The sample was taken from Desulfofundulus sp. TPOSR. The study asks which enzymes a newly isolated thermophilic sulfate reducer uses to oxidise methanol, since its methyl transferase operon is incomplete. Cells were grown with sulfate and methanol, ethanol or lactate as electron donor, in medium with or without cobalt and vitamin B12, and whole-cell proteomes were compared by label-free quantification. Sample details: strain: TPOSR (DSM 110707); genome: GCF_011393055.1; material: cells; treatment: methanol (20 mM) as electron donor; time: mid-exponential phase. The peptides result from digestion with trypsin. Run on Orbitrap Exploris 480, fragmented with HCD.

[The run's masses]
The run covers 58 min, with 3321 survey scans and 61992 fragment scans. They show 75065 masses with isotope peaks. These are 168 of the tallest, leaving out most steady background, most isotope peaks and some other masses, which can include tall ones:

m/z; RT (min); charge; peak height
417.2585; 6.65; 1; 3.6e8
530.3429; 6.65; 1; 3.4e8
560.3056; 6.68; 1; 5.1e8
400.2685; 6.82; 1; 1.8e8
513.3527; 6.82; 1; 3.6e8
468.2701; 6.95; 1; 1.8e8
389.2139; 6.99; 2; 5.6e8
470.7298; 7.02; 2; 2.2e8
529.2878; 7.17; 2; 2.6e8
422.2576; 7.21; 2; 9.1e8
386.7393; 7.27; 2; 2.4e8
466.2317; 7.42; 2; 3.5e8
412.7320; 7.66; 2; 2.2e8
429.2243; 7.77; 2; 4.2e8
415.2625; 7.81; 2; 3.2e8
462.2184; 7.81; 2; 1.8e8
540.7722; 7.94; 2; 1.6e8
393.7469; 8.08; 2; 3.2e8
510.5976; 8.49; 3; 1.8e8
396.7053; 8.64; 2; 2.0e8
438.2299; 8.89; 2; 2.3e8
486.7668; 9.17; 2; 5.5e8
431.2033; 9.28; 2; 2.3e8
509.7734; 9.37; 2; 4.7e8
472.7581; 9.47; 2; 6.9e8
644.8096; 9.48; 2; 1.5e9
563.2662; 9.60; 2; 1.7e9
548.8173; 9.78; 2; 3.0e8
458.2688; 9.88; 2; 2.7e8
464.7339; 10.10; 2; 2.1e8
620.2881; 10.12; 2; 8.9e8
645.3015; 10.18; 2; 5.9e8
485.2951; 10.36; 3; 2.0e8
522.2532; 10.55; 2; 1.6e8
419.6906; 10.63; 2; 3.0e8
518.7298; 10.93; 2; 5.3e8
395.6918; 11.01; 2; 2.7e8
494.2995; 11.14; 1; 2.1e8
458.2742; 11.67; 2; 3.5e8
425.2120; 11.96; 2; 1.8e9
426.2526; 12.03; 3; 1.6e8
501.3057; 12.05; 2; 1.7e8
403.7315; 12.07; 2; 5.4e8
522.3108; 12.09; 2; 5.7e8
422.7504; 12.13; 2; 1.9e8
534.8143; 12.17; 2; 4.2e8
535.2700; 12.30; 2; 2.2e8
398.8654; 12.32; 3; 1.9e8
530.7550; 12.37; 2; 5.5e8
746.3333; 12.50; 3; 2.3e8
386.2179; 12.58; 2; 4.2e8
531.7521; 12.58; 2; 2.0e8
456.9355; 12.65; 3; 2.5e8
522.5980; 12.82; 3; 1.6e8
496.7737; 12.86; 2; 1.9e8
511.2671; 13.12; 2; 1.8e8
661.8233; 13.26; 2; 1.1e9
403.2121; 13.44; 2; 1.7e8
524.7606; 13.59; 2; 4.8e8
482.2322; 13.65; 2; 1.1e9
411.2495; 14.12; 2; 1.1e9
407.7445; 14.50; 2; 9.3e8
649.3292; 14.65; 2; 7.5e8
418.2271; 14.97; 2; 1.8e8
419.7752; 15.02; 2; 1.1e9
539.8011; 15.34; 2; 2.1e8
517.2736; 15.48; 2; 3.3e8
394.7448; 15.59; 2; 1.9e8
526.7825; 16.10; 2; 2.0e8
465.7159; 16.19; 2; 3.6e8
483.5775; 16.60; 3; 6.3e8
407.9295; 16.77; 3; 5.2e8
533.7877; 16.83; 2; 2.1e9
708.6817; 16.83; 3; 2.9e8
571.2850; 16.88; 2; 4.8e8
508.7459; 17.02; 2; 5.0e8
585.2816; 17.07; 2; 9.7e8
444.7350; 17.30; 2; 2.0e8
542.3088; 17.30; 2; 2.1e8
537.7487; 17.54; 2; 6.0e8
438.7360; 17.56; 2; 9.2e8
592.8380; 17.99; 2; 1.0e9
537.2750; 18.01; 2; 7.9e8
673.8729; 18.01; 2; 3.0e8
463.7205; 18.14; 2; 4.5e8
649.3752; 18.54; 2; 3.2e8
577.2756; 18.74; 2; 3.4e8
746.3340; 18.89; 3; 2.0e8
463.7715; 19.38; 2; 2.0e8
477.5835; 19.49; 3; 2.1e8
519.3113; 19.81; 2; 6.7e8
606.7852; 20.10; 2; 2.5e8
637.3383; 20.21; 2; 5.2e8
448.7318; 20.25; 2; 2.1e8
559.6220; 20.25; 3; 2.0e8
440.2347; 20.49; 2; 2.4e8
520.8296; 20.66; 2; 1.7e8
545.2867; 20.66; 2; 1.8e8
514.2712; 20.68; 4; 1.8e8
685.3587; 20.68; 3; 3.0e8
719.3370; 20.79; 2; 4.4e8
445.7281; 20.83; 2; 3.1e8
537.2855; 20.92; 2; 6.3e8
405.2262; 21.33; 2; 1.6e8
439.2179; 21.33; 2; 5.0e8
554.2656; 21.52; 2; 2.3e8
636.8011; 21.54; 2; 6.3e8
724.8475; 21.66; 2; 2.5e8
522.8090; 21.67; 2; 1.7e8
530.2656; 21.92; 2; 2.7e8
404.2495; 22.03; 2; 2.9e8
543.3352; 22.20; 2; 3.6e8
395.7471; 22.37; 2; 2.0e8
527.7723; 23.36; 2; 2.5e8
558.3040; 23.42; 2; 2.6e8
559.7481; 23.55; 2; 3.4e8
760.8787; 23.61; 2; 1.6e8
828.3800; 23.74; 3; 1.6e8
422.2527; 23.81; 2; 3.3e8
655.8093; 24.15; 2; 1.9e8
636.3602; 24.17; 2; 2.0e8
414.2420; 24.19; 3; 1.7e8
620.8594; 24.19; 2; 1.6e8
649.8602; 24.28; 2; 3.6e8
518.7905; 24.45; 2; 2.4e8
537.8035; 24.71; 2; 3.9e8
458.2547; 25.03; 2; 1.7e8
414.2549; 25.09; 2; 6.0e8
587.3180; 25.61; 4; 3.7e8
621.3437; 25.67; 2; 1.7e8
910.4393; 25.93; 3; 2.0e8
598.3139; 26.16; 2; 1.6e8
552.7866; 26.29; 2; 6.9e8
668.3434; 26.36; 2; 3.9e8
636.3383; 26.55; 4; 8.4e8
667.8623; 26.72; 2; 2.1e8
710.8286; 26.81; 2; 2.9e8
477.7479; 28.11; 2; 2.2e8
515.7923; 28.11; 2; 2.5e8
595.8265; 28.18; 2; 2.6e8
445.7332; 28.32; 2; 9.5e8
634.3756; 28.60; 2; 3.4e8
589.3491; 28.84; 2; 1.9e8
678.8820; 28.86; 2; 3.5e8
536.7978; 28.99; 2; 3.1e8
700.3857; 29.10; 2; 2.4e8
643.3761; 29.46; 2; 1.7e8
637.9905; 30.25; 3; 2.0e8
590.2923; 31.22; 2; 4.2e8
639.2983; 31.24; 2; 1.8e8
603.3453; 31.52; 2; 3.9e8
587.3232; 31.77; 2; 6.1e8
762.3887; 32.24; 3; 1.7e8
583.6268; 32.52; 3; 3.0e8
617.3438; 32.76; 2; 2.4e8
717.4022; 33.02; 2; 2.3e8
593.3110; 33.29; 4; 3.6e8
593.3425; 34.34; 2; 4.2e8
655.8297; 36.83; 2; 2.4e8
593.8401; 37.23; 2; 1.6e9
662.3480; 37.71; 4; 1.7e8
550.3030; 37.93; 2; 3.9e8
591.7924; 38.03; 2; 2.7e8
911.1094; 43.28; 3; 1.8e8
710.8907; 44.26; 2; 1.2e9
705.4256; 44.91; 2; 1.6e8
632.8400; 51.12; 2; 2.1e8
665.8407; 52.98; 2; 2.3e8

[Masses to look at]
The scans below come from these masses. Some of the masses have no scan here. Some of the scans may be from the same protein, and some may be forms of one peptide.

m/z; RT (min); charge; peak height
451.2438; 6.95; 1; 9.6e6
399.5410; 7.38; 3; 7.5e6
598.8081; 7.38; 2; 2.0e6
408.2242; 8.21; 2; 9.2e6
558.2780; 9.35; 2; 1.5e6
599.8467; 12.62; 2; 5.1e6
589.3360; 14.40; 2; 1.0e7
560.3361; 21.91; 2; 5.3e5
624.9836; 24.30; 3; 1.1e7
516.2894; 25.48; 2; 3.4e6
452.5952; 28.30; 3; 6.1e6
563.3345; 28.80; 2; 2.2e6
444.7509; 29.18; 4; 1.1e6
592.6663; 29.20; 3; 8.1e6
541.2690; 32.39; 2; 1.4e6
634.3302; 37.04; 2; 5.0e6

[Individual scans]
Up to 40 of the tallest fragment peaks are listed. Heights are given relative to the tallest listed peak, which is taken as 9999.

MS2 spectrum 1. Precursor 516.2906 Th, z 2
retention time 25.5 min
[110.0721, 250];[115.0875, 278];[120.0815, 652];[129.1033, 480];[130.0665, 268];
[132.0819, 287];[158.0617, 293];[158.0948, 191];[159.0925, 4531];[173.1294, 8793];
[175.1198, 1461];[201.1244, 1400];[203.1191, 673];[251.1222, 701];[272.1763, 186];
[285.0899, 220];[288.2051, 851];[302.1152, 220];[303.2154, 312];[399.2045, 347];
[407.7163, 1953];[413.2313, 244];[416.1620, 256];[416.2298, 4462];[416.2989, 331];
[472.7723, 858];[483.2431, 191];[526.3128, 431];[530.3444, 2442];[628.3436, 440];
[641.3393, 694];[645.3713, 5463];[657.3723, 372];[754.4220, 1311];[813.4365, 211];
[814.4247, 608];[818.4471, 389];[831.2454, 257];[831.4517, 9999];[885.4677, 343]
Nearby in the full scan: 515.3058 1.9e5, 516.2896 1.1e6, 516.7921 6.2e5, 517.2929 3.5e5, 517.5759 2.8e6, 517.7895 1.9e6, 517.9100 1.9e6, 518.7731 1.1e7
Assignments:
mz,ion
158.0948,y1-NH3
159.0925,imm(W)
173.1294,a2
175.1198,y1
201.1244,b2
302.1152,internal WD
303.2154,y2
407.7163,y6-NH3^2
416.1620,internal WDN
416.2298,y6^2
416.2989,y3
472.7723,y7^2
530.3444,y4
628.3436,y5-NH3
645.3713,y5
813.4365,y6-H2O
814.4247,y6-NH3
831.4517,y6
Plausible peptides: {"SLWDNLKR": "99%"}

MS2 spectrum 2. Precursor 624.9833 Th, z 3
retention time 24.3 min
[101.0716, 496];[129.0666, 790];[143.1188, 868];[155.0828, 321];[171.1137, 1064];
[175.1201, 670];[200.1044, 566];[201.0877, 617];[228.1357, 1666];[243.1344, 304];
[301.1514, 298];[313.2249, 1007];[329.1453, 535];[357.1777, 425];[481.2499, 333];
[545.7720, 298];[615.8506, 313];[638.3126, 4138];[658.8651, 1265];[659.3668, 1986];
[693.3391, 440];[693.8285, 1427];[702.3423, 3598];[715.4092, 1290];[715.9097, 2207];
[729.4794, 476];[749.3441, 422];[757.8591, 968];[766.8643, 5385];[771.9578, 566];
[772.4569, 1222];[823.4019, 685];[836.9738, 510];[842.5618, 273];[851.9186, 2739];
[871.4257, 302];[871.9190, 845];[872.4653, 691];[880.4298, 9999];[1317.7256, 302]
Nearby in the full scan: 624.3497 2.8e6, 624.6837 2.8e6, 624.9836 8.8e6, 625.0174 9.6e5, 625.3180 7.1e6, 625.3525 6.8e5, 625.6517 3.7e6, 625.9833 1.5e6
Assignments:
mz,ion
101.0716,imm(Q)
129.0666,internal AG
143.1188,a2
171.1137,b2
175.1201,y1
228.1357,b3
243.1344,internal LE
357.1777,internal GGLE
481.2499,y8^2
545.7720,y9^2
638.3126,y11^2
693.3391,y12-H2O^2
693.8285,y12-NH3^2
702.3423,y12^2
757.8591,y13-H2O^2
766.8643,y13^2
823.4019,y14^2
851.9186,y15^2
871.4257,y16-H2O^2
871.9190,y16-NH3^2
880.4298,y16^2
Plausible peptides: {"IGGLEQGQEELAGRMER": "99%"}

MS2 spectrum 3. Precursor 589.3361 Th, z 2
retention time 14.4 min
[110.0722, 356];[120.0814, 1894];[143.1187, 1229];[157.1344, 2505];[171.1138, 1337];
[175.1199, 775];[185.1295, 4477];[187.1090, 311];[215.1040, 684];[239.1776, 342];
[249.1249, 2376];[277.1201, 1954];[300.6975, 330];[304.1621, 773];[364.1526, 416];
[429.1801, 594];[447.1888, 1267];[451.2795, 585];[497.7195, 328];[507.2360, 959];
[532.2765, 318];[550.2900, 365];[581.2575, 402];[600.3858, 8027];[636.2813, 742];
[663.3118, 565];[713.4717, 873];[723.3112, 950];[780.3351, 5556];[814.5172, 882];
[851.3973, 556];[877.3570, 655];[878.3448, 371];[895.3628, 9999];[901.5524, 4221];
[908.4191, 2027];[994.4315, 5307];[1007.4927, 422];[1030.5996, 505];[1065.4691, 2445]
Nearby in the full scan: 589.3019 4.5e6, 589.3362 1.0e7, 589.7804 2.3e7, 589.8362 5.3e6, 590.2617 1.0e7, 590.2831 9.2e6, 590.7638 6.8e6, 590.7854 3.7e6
Assignments:
mz,ion
120.0814,imm(F)
175.1199,y1
249.1249,a2
277.1201,b2
300.6975,y5^2
364.1526,b3
447.1888,b4-H2O
451.2795,y8^2
600.3858,y5
713.4717,y6
814.5172,y7
901.5524,y8
1030.5996,y9
Plausible peptides: {"FESTIPVTKR": "99%"}

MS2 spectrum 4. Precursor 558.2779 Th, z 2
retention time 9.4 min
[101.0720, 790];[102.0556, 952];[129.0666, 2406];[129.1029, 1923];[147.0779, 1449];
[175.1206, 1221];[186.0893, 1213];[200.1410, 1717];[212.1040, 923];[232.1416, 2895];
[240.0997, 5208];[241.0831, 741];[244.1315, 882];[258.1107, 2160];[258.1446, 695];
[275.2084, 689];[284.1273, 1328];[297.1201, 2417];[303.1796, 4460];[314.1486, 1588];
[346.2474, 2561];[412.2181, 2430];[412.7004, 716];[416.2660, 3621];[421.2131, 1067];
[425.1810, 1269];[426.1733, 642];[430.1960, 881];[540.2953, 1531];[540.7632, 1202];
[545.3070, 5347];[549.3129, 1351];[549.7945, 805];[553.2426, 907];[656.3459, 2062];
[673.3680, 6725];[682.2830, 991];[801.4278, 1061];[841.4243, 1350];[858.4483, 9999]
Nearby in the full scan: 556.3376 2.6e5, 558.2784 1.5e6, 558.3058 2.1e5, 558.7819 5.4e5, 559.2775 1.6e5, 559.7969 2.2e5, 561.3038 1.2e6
Assignments:
mz,ion
101.0720,imm(Q)
102.0556,a1
129.0666,internal AG
175.1206,y1
186.0893,internal QG
232.1416,y2
240.0997,b2-H2O
241.0831,b2-NH3
258.1107,b2
297.1201,b3-H2O
303.1796,y3
314.1486,internal QGQ
416.2660,y4
421.2131,y8-NH3^2
425.1810,b4-H2O
545.3070,y5
553.2426,b5-H2O
656.3459,y6-NH3
673.3680,y6
682.2830,b6-H2O
801.4278,y7
841.4243,y8-NH3
858.4483,y8
Plausible peptides: {"EQGQQEIAGR": "99%"}

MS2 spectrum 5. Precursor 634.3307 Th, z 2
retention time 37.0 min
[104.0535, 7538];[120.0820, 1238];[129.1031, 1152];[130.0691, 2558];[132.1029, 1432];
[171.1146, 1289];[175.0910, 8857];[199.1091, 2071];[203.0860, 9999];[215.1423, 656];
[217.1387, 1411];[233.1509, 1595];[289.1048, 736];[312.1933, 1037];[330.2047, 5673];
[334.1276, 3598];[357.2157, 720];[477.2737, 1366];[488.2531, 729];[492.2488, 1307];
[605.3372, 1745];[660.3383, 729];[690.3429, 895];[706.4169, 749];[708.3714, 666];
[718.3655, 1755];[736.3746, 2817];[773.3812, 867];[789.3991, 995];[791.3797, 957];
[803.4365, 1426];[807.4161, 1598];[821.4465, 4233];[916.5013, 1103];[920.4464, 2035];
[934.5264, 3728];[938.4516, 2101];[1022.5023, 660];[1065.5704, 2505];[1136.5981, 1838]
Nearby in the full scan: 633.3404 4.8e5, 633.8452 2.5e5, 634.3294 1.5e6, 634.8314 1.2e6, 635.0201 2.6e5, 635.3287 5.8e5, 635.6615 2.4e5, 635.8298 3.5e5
Assignments:
mz,ion
104.0535,imm(M)
120.0820,imm(F)
132.1029,y1
171.1146,internal PT-CO
175.0910,a2
199.1091,internal PT
203.0860,b2
215.1423,y2-H2O
233.1509,y2
312.1933,y3-H2O
330.2047,y3
334.1276,b3
357.2157,internal LDK
477.2737,y4
488.2531,internal MLDK
492.2488,internal DKTF
706.4169,y6
791.3797,b7
803.4365,y7-H2O
821.4465,y7
920.4464,b8-H2O
934.5264,y8
938.4516,b8
1065.5704,y9
1136.5981,y10
Plausible peptides: {"MAMLDKTFPTL": "99%"}

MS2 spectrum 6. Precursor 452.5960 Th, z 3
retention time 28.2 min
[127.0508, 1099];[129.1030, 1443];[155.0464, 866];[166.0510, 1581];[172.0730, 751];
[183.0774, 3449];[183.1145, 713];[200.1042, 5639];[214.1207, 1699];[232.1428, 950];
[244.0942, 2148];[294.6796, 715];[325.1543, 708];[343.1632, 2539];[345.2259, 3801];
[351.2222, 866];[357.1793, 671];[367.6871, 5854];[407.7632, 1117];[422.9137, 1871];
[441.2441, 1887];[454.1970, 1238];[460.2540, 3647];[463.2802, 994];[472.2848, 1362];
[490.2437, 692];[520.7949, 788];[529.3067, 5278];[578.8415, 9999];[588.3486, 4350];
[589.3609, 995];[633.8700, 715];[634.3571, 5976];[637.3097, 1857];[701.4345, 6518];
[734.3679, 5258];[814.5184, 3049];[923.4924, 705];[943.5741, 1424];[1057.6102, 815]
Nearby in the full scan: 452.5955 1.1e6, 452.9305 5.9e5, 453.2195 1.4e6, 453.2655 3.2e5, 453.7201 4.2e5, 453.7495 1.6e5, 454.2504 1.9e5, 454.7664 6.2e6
Assignments:
mz,ion
183.0774,b2-NH3
200.1042,b2
214.1207,internal VN
232.1428,y2
244.0942,internal NE
294.6796,y5^2
325.1543,internal VNE-H2O
343.1632,internal VNE
345.2259,y3
351.2222,y6^2
357.1793,internal NEI
407.7632,y7^2
460.2540,y4
463.2802,y8-H2O^2
472.2848,y8^2
520.7949,y9-NH3^2
529.3067,y9^2
578.8415,y10^2
588.3486,y5
633.8700,y11-H2O^2
634.3571,y11-NH3^2
701.4345,y6
814.5184,y7
1057.6102,y9
Plausible peptides: {"AQVNEILKDIGR": "99%"}

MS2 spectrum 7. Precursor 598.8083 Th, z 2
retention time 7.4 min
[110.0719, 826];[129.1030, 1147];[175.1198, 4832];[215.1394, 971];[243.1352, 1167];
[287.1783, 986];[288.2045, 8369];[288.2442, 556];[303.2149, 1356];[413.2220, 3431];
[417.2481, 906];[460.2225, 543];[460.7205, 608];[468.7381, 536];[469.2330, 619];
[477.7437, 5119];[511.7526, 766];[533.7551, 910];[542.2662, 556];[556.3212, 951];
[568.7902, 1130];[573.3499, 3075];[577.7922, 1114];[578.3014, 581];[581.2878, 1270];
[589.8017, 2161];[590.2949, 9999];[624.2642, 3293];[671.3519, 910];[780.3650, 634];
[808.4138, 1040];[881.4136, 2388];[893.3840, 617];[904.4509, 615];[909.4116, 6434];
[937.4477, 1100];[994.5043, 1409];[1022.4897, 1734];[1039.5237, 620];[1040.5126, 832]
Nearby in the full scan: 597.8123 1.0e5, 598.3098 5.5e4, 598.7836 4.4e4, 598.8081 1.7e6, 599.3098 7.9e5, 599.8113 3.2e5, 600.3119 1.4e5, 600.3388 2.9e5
Assignments:
mz,ion
110.0719,imm(H)
175.1198,y1
215.1394,a2
243.1352,b2
287.1783,y4^2
288.2045,y2
413.2220,y6^2
417.2481,y3
468.7381,y7-H2O^2
469.2330,y7-NH3^2
477.7437,y7^2
511.7526,b8^2
533.7551,y8-NH3^2
542.2662,y8^2
556.3212,y4-NH3
573.3499,y4
589.8017,prec-H2O^2
590.2949,prec-NH3^2
624.2642,b5
671.3519,y5-NH3
780.3650,b6
808.4138,y6-NH3
881.4136,a7
909.4116,b7
937.4477,y7-NH3
994.5043,a8
1022.4897,b8
Plausible peptides: {"LEEHDREIR": "99%"}

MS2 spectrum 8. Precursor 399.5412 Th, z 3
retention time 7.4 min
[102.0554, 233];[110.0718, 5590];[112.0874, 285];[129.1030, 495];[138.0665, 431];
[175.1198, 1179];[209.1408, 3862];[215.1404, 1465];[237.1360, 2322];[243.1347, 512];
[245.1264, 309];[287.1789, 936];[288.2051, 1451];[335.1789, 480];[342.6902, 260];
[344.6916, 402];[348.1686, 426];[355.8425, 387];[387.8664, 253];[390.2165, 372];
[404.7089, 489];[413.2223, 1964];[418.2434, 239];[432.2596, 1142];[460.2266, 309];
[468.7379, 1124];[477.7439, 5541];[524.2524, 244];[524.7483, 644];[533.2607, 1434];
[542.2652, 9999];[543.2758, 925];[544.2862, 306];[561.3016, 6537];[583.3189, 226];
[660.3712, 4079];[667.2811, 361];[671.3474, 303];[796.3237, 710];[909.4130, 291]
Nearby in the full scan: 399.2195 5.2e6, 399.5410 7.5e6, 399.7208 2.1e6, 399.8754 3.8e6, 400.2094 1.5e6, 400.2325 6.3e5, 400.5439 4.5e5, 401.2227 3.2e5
Same neutral mass as scan 7, at another charge and at about the same time. The peaks in common include scan 7's b2, b7, y1, y2, y4^2, y6^2, y7^2 and y8^2.
Assignments:
mz,ion
102.0554,imm(E)
110.0718,imm(H)
112.0874,imm(R-NH3)
175.1198,y1
215.1404,a2
243.1347,b2
287.1789,y4^2
288.2051,y2
344.6916,y5^2
404.7089,y6-NH3^2
413.2223,y6^2
468.7379,y7-H2O^2
477.7439,y7^2
533.2607,y8-H2O^2
542.2652,y8^2
671.3474,y5-NH3
909.4130,b7
Plausible peptides: {"LEEHDREIR": "99%"}

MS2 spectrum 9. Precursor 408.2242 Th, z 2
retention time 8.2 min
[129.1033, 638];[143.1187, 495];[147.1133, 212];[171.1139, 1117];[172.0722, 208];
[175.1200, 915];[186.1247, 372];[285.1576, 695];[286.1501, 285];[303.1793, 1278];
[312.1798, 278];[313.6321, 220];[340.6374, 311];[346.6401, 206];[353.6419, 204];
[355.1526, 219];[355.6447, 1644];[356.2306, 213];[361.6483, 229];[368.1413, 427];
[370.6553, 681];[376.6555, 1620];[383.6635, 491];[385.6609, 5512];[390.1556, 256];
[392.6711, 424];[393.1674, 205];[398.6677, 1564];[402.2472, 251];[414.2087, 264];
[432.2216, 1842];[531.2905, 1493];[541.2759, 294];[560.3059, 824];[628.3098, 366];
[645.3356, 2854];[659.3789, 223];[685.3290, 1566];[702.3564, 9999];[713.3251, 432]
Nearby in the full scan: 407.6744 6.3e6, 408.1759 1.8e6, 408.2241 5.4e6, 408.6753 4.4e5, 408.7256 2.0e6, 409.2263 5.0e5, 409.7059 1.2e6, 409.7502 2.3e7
Assignments:
mz,ion
143.1187,a2
171.1139,b2
172.0722,internal GN
175.1200,y1
285.1576,b3
286.1501,y2-NH3
303.1793,y2
414.2087,y3-H2O
432.2216,y3
531.2905,y4
628.3098,y5-NH3
645.3356,y5
685.3290,y6-NH3
702.3564,y6
Plausible peptides: {"IGNVEQR": "99%"}

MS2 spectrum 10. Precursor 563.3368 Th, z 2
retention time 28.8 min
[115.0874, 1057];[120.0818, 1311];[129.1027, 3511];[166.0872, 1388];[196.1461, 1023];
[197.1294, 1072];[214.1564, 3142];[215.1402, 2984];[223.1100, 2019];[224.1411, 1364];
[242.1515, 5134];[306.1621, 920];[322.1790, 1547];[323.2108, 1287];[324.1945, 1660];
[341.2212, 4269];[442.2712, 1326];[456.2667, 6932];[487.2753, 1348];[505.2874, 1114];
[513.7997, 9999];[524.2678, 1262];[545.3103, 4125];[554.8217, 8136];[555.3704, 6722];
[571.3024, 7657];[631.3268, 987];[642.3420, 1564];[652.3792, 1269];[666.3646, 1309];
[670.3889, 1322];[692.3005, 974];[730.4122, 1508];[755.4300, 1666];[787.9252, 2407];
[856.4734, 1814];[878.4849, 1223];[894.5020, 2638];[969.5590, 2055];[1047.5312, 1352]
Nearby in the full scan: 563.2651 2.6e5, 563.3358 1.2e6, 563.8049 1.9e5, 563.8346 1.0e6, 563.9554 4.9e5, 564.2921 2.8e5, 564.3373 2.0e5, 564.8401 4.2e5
Assignments:
mz,ion
197.1294,y2-H2O
215.1402,y2
456.2667,b3
554.8217,prec-NH3^2
555.3704,y5
571.3024,b4
642.3420,b5
652.3792,y6-H2O
670.3889,y6
755.4300,b6
856.4734,y7
894.5020,b7-NH3
969.5590,y8
Plausible peptides: {"RLWDALRPV": "90%"}

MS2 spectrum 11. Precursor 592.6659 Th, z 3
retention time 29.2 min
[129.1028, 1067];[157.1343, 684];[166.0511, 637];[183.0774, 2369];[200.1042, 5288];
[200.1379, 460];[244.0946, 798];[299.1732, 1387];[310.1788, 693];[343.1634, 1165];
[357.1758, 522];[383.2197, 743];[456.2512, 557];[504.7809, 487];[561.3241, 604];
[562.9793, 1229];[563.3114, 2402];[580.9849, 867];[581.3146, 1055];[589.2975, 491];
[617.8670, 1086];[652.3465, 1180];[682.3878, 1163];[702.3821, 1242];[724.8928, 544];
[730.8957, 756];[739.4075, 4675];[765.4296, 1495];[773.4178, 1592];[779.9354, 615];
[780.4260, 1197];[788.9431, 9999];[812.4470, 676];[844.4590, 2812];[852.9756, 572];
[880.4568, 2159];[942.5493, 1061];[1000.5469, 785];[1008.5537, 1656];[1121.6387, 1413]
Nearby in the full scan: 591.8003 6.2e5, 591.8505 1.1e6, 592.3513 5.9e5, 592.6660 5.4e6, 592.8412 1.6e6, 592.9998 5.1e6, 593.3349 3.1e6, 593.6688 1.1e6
Relative to scan 6, this peptide measures about 420.21 Da heavier. Recurring here: scan 6's b2. Shifted by that mass, divided by the ion's charge: that scan's y2 to 652.3465 (y5 here), y3 to 765.4296 (y6 here), y4 to 880.4568 (y7 here), y5 to 1008.5537 (y8 here), y5^2 to 504.7809 (y8^2 here).
Assignments:
mz,ion
129.1028,y1-H2O
183.0774,b2-NH3
200.1042,b2
244.0946,internal NE
299.1732,b3
310.1788,y2
343.1634,internal VNE
383.2197,y6^2
456.2512,internal VNEI
504.7809,y8^2
561.3241,y9^2
617.8670,y10^2
652.3465,y5
682.3878,y11^2
730.8957,y12-NH3^2
739.4075,y12^2
765.4296,y6
779.9354,y13-H2O^2
780.4260,y13-NH3^2
788.9431,y13^2
844.4590,y14-NH3^2
852.9756,y14^2
880.4568,y7
1008.5537,y8
1121.6387,y9
Plausible peptides: {"AQVNEILKDIGREYK": "99%"}
Apparently also in the isolation window: AINLAIEDVAR, 2+, precursor 592.84. Ions: y5 589.2975, y6 702.3821, y7 773.4178, y9 1000.5469

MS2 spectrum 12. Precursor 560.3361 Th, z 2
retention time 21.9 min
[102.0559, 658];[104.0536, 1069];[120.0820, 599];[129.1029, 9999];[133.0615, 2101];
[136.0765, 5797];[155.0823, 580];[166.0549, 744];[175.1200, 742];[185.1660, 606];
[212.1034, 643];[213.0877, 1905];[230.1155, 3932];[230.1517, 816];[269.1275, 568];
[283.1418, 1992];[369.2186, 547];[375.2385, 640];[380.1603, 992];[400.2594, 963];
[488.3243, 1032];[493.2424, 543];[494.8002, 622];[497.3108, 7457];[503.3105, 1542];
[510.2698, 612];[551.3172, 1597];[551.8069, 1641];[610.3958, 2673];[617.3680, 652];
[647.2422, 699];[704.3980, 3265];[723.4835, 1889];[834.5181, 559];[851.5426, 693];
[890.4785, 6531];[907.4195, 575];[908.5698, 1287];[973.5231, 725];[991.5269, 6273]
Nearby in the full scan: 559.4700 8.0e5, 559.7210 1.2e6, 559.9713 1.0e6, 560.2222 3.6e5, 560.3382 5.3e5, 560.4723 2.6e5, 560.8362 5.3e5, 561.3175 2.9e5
Assignments: no ion series assigned
Plausible peptides: no peptide assigned

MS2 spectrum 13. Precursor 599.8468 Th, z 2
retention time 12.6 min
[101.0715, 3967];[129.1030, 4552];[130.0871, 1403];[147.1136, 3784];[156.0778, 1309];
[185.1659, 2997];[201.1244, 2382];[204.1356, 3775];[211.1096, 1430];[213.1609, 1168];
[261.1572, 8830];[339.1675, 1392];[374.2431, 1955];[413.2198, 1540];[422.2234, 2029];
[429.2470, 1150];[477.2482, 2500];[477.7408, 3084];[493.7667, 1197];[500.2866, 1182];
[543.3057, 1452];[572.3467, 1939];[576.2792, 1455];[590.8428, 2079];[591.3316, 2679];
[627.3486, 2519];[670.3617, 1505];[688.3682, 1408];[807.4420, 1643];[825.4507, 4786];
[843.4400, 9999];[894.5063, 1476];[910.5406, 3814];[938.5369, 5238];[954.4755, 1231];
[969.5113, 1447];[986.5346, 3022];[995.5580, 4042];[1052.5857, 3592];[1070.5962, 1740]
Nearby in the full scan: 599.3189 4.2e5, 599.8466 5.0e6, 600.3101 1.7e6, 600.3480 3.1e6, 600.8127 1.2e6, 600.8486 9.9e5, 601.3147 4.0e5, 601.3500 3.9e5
Assignments:
mz,ion
129.1030,y1-H2O
130.0871,y1-NH3
147.1136,y1
185.1659,a2
204.1356,y2
213.1609,b2
261.1572,y3
374.2431,y4
429.2470,y8^2
493.7667,y9^2
543.3057,y10^2
572.3467,y6
590.8428,prec-H2O^2
591.3316,prec-NH3^2
627.3486,b5
807.4420,b7-H2O
825.4507,b7
910.5406,a8
938.5369,b8
969.5113,y9-NH3
986.5346,y9
995.5580,b9
1052.5857,b10
Plausible peptides: {"LVEREPTIGGK": "99%"}

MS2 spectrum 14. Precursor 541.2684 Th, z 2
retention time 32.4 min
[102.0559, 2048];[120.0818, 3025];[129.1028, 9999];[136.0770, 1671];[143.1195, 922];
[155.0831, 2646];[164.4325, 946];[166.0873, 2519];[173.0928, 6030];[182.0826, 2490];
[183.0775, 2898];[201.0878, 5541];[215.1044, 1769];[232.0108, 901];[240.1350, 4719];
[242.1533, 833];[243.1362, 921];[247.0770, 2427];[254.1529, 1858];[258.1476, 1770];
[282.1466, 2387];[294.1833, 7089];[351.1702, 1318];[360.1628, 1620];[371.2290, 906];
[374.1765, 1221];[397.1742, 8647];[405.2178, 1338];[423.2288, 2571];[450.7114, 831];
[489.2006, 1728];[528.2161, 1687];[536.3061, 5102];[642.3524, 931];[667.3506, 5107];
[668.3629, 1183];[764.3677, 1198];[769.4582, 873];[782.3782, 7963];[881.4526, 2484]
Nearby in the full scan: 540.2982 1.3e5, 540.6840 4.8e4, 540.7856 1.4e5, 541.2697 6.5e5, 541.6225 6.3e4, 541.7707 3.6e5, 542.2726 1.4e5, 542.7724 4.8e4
Assignments:
mz,ion
102.0559,a1
120.0818,imm(F)
166.0873,y1
173.0928,a2
183.0775,b2-H2O
201.0878,b2
215.1044,internal VD
240.1350,internal EK-H2O
243.1362,internal LE
247.0770,internal DM
258.1476,internal EK
282.1466,b3-H2O
294.1833,y2
360.1628,internal DML
371.2290,internal LEK
374.1765,internal MLE
397.1742,b4-H2O
405.2178,y3-H2O
423.2288,y3
489.2006,internal DMLE
528.2161,b5-H2O
536.3061,y4
667.3506,y5
764.3677,y6-H2O
782.3782,y6
881.4526,y7
Plausible peptides: {"EAVDMLEKF": "99%"}

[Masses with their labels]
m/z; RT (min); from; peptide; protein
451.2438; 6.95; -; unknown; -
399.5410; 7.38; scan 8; LEEHDREIR; Chromosome partition protein Smc (A0A1M6IZG0)
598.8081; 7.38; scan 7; LEEHDREIR; Chromosome partition protein Smc (A0A1M6IZG0)
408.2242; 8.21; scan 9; IGNVEQR; Chromosome partition protein Smc (A0A1M6IZG0)
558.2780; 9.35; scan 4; EQGQQEIAGR; Chromosome partition protein Smc (A0A1M6IZG0)
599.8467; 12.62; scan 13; LVEREPTIGGK; FAD-dependent oxidoreductase (A0A6N7ITI2)
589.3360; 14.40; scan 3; FESTIPVTKR; FAD-dependent oxidoreductase (A0A6N7ITI2)
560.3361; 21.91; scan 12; unknown; -
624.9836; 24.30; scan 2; IGGLEQGQEELAGRMER; Chromosome partition protein Smc (A0A1M6IZG0)
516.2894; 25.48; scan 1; SLWDNLKR; Sporulation-control protein (A0A1M6CIJ0)
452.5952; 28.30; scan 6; AQVNEILKDIGR; Heterodisulfide reductase subunit B (A0A1M6DMQ0)
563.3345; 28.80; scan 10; RLWDALRPV; Sporulation-control protein (A0A1M6CIJ0)
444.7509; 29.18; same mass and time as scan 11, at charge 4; AQVNEILKDIGREYK; Heterodisulfide reductase subunit B (A0A1M6DMQ0)
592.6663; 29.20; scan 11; AQVNEILKDIGREYK; Heterodisulfide reductase subunit B (A0A1M6DMQ0)
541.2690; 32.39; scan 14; EAVDMLEKF; purE
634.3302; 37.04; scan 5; MAMLDKTFPTL; FAD-dependent oxidoreductase (A0A6N7ITI2)

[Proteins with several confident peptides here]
- Scans 1 and 10: 2 peptides of Sporulation-control protein (SAMN02745219_00690, A0A1M6CIJ0, Desulfofundulus thermosubterraneus). These scans cover residues 2-9 and 245-253 of its 265 residues.
- Scans 2, 4, 7, 8 and 9: 4 peptides of Chromosome partition protein Smc (SAMN02745219_02459, A0A1M6IZG0, Desulfofundulus thermosubterraneus). These scans cover residues 27-50, 171-180 and 238-246 of its 255 residues.
- Scans 3, 5 and 13: 3 peptides of FAD-dependent oxidoreductase (GFC01_14055, A0A6N7ITI2, Desulfofundulus thermobenzoicus). These scans cover residues 134-143 and 169-190 of its 660 residues.
- Scans 6 and 11: 2 peptides of Heterodisulfide reductase subunit B (SAMN02745219_00973, A0A1M6DMQ0, Desulfofundulus thermosubterraneus). These scans cover residues 100-114 of its 296 residues.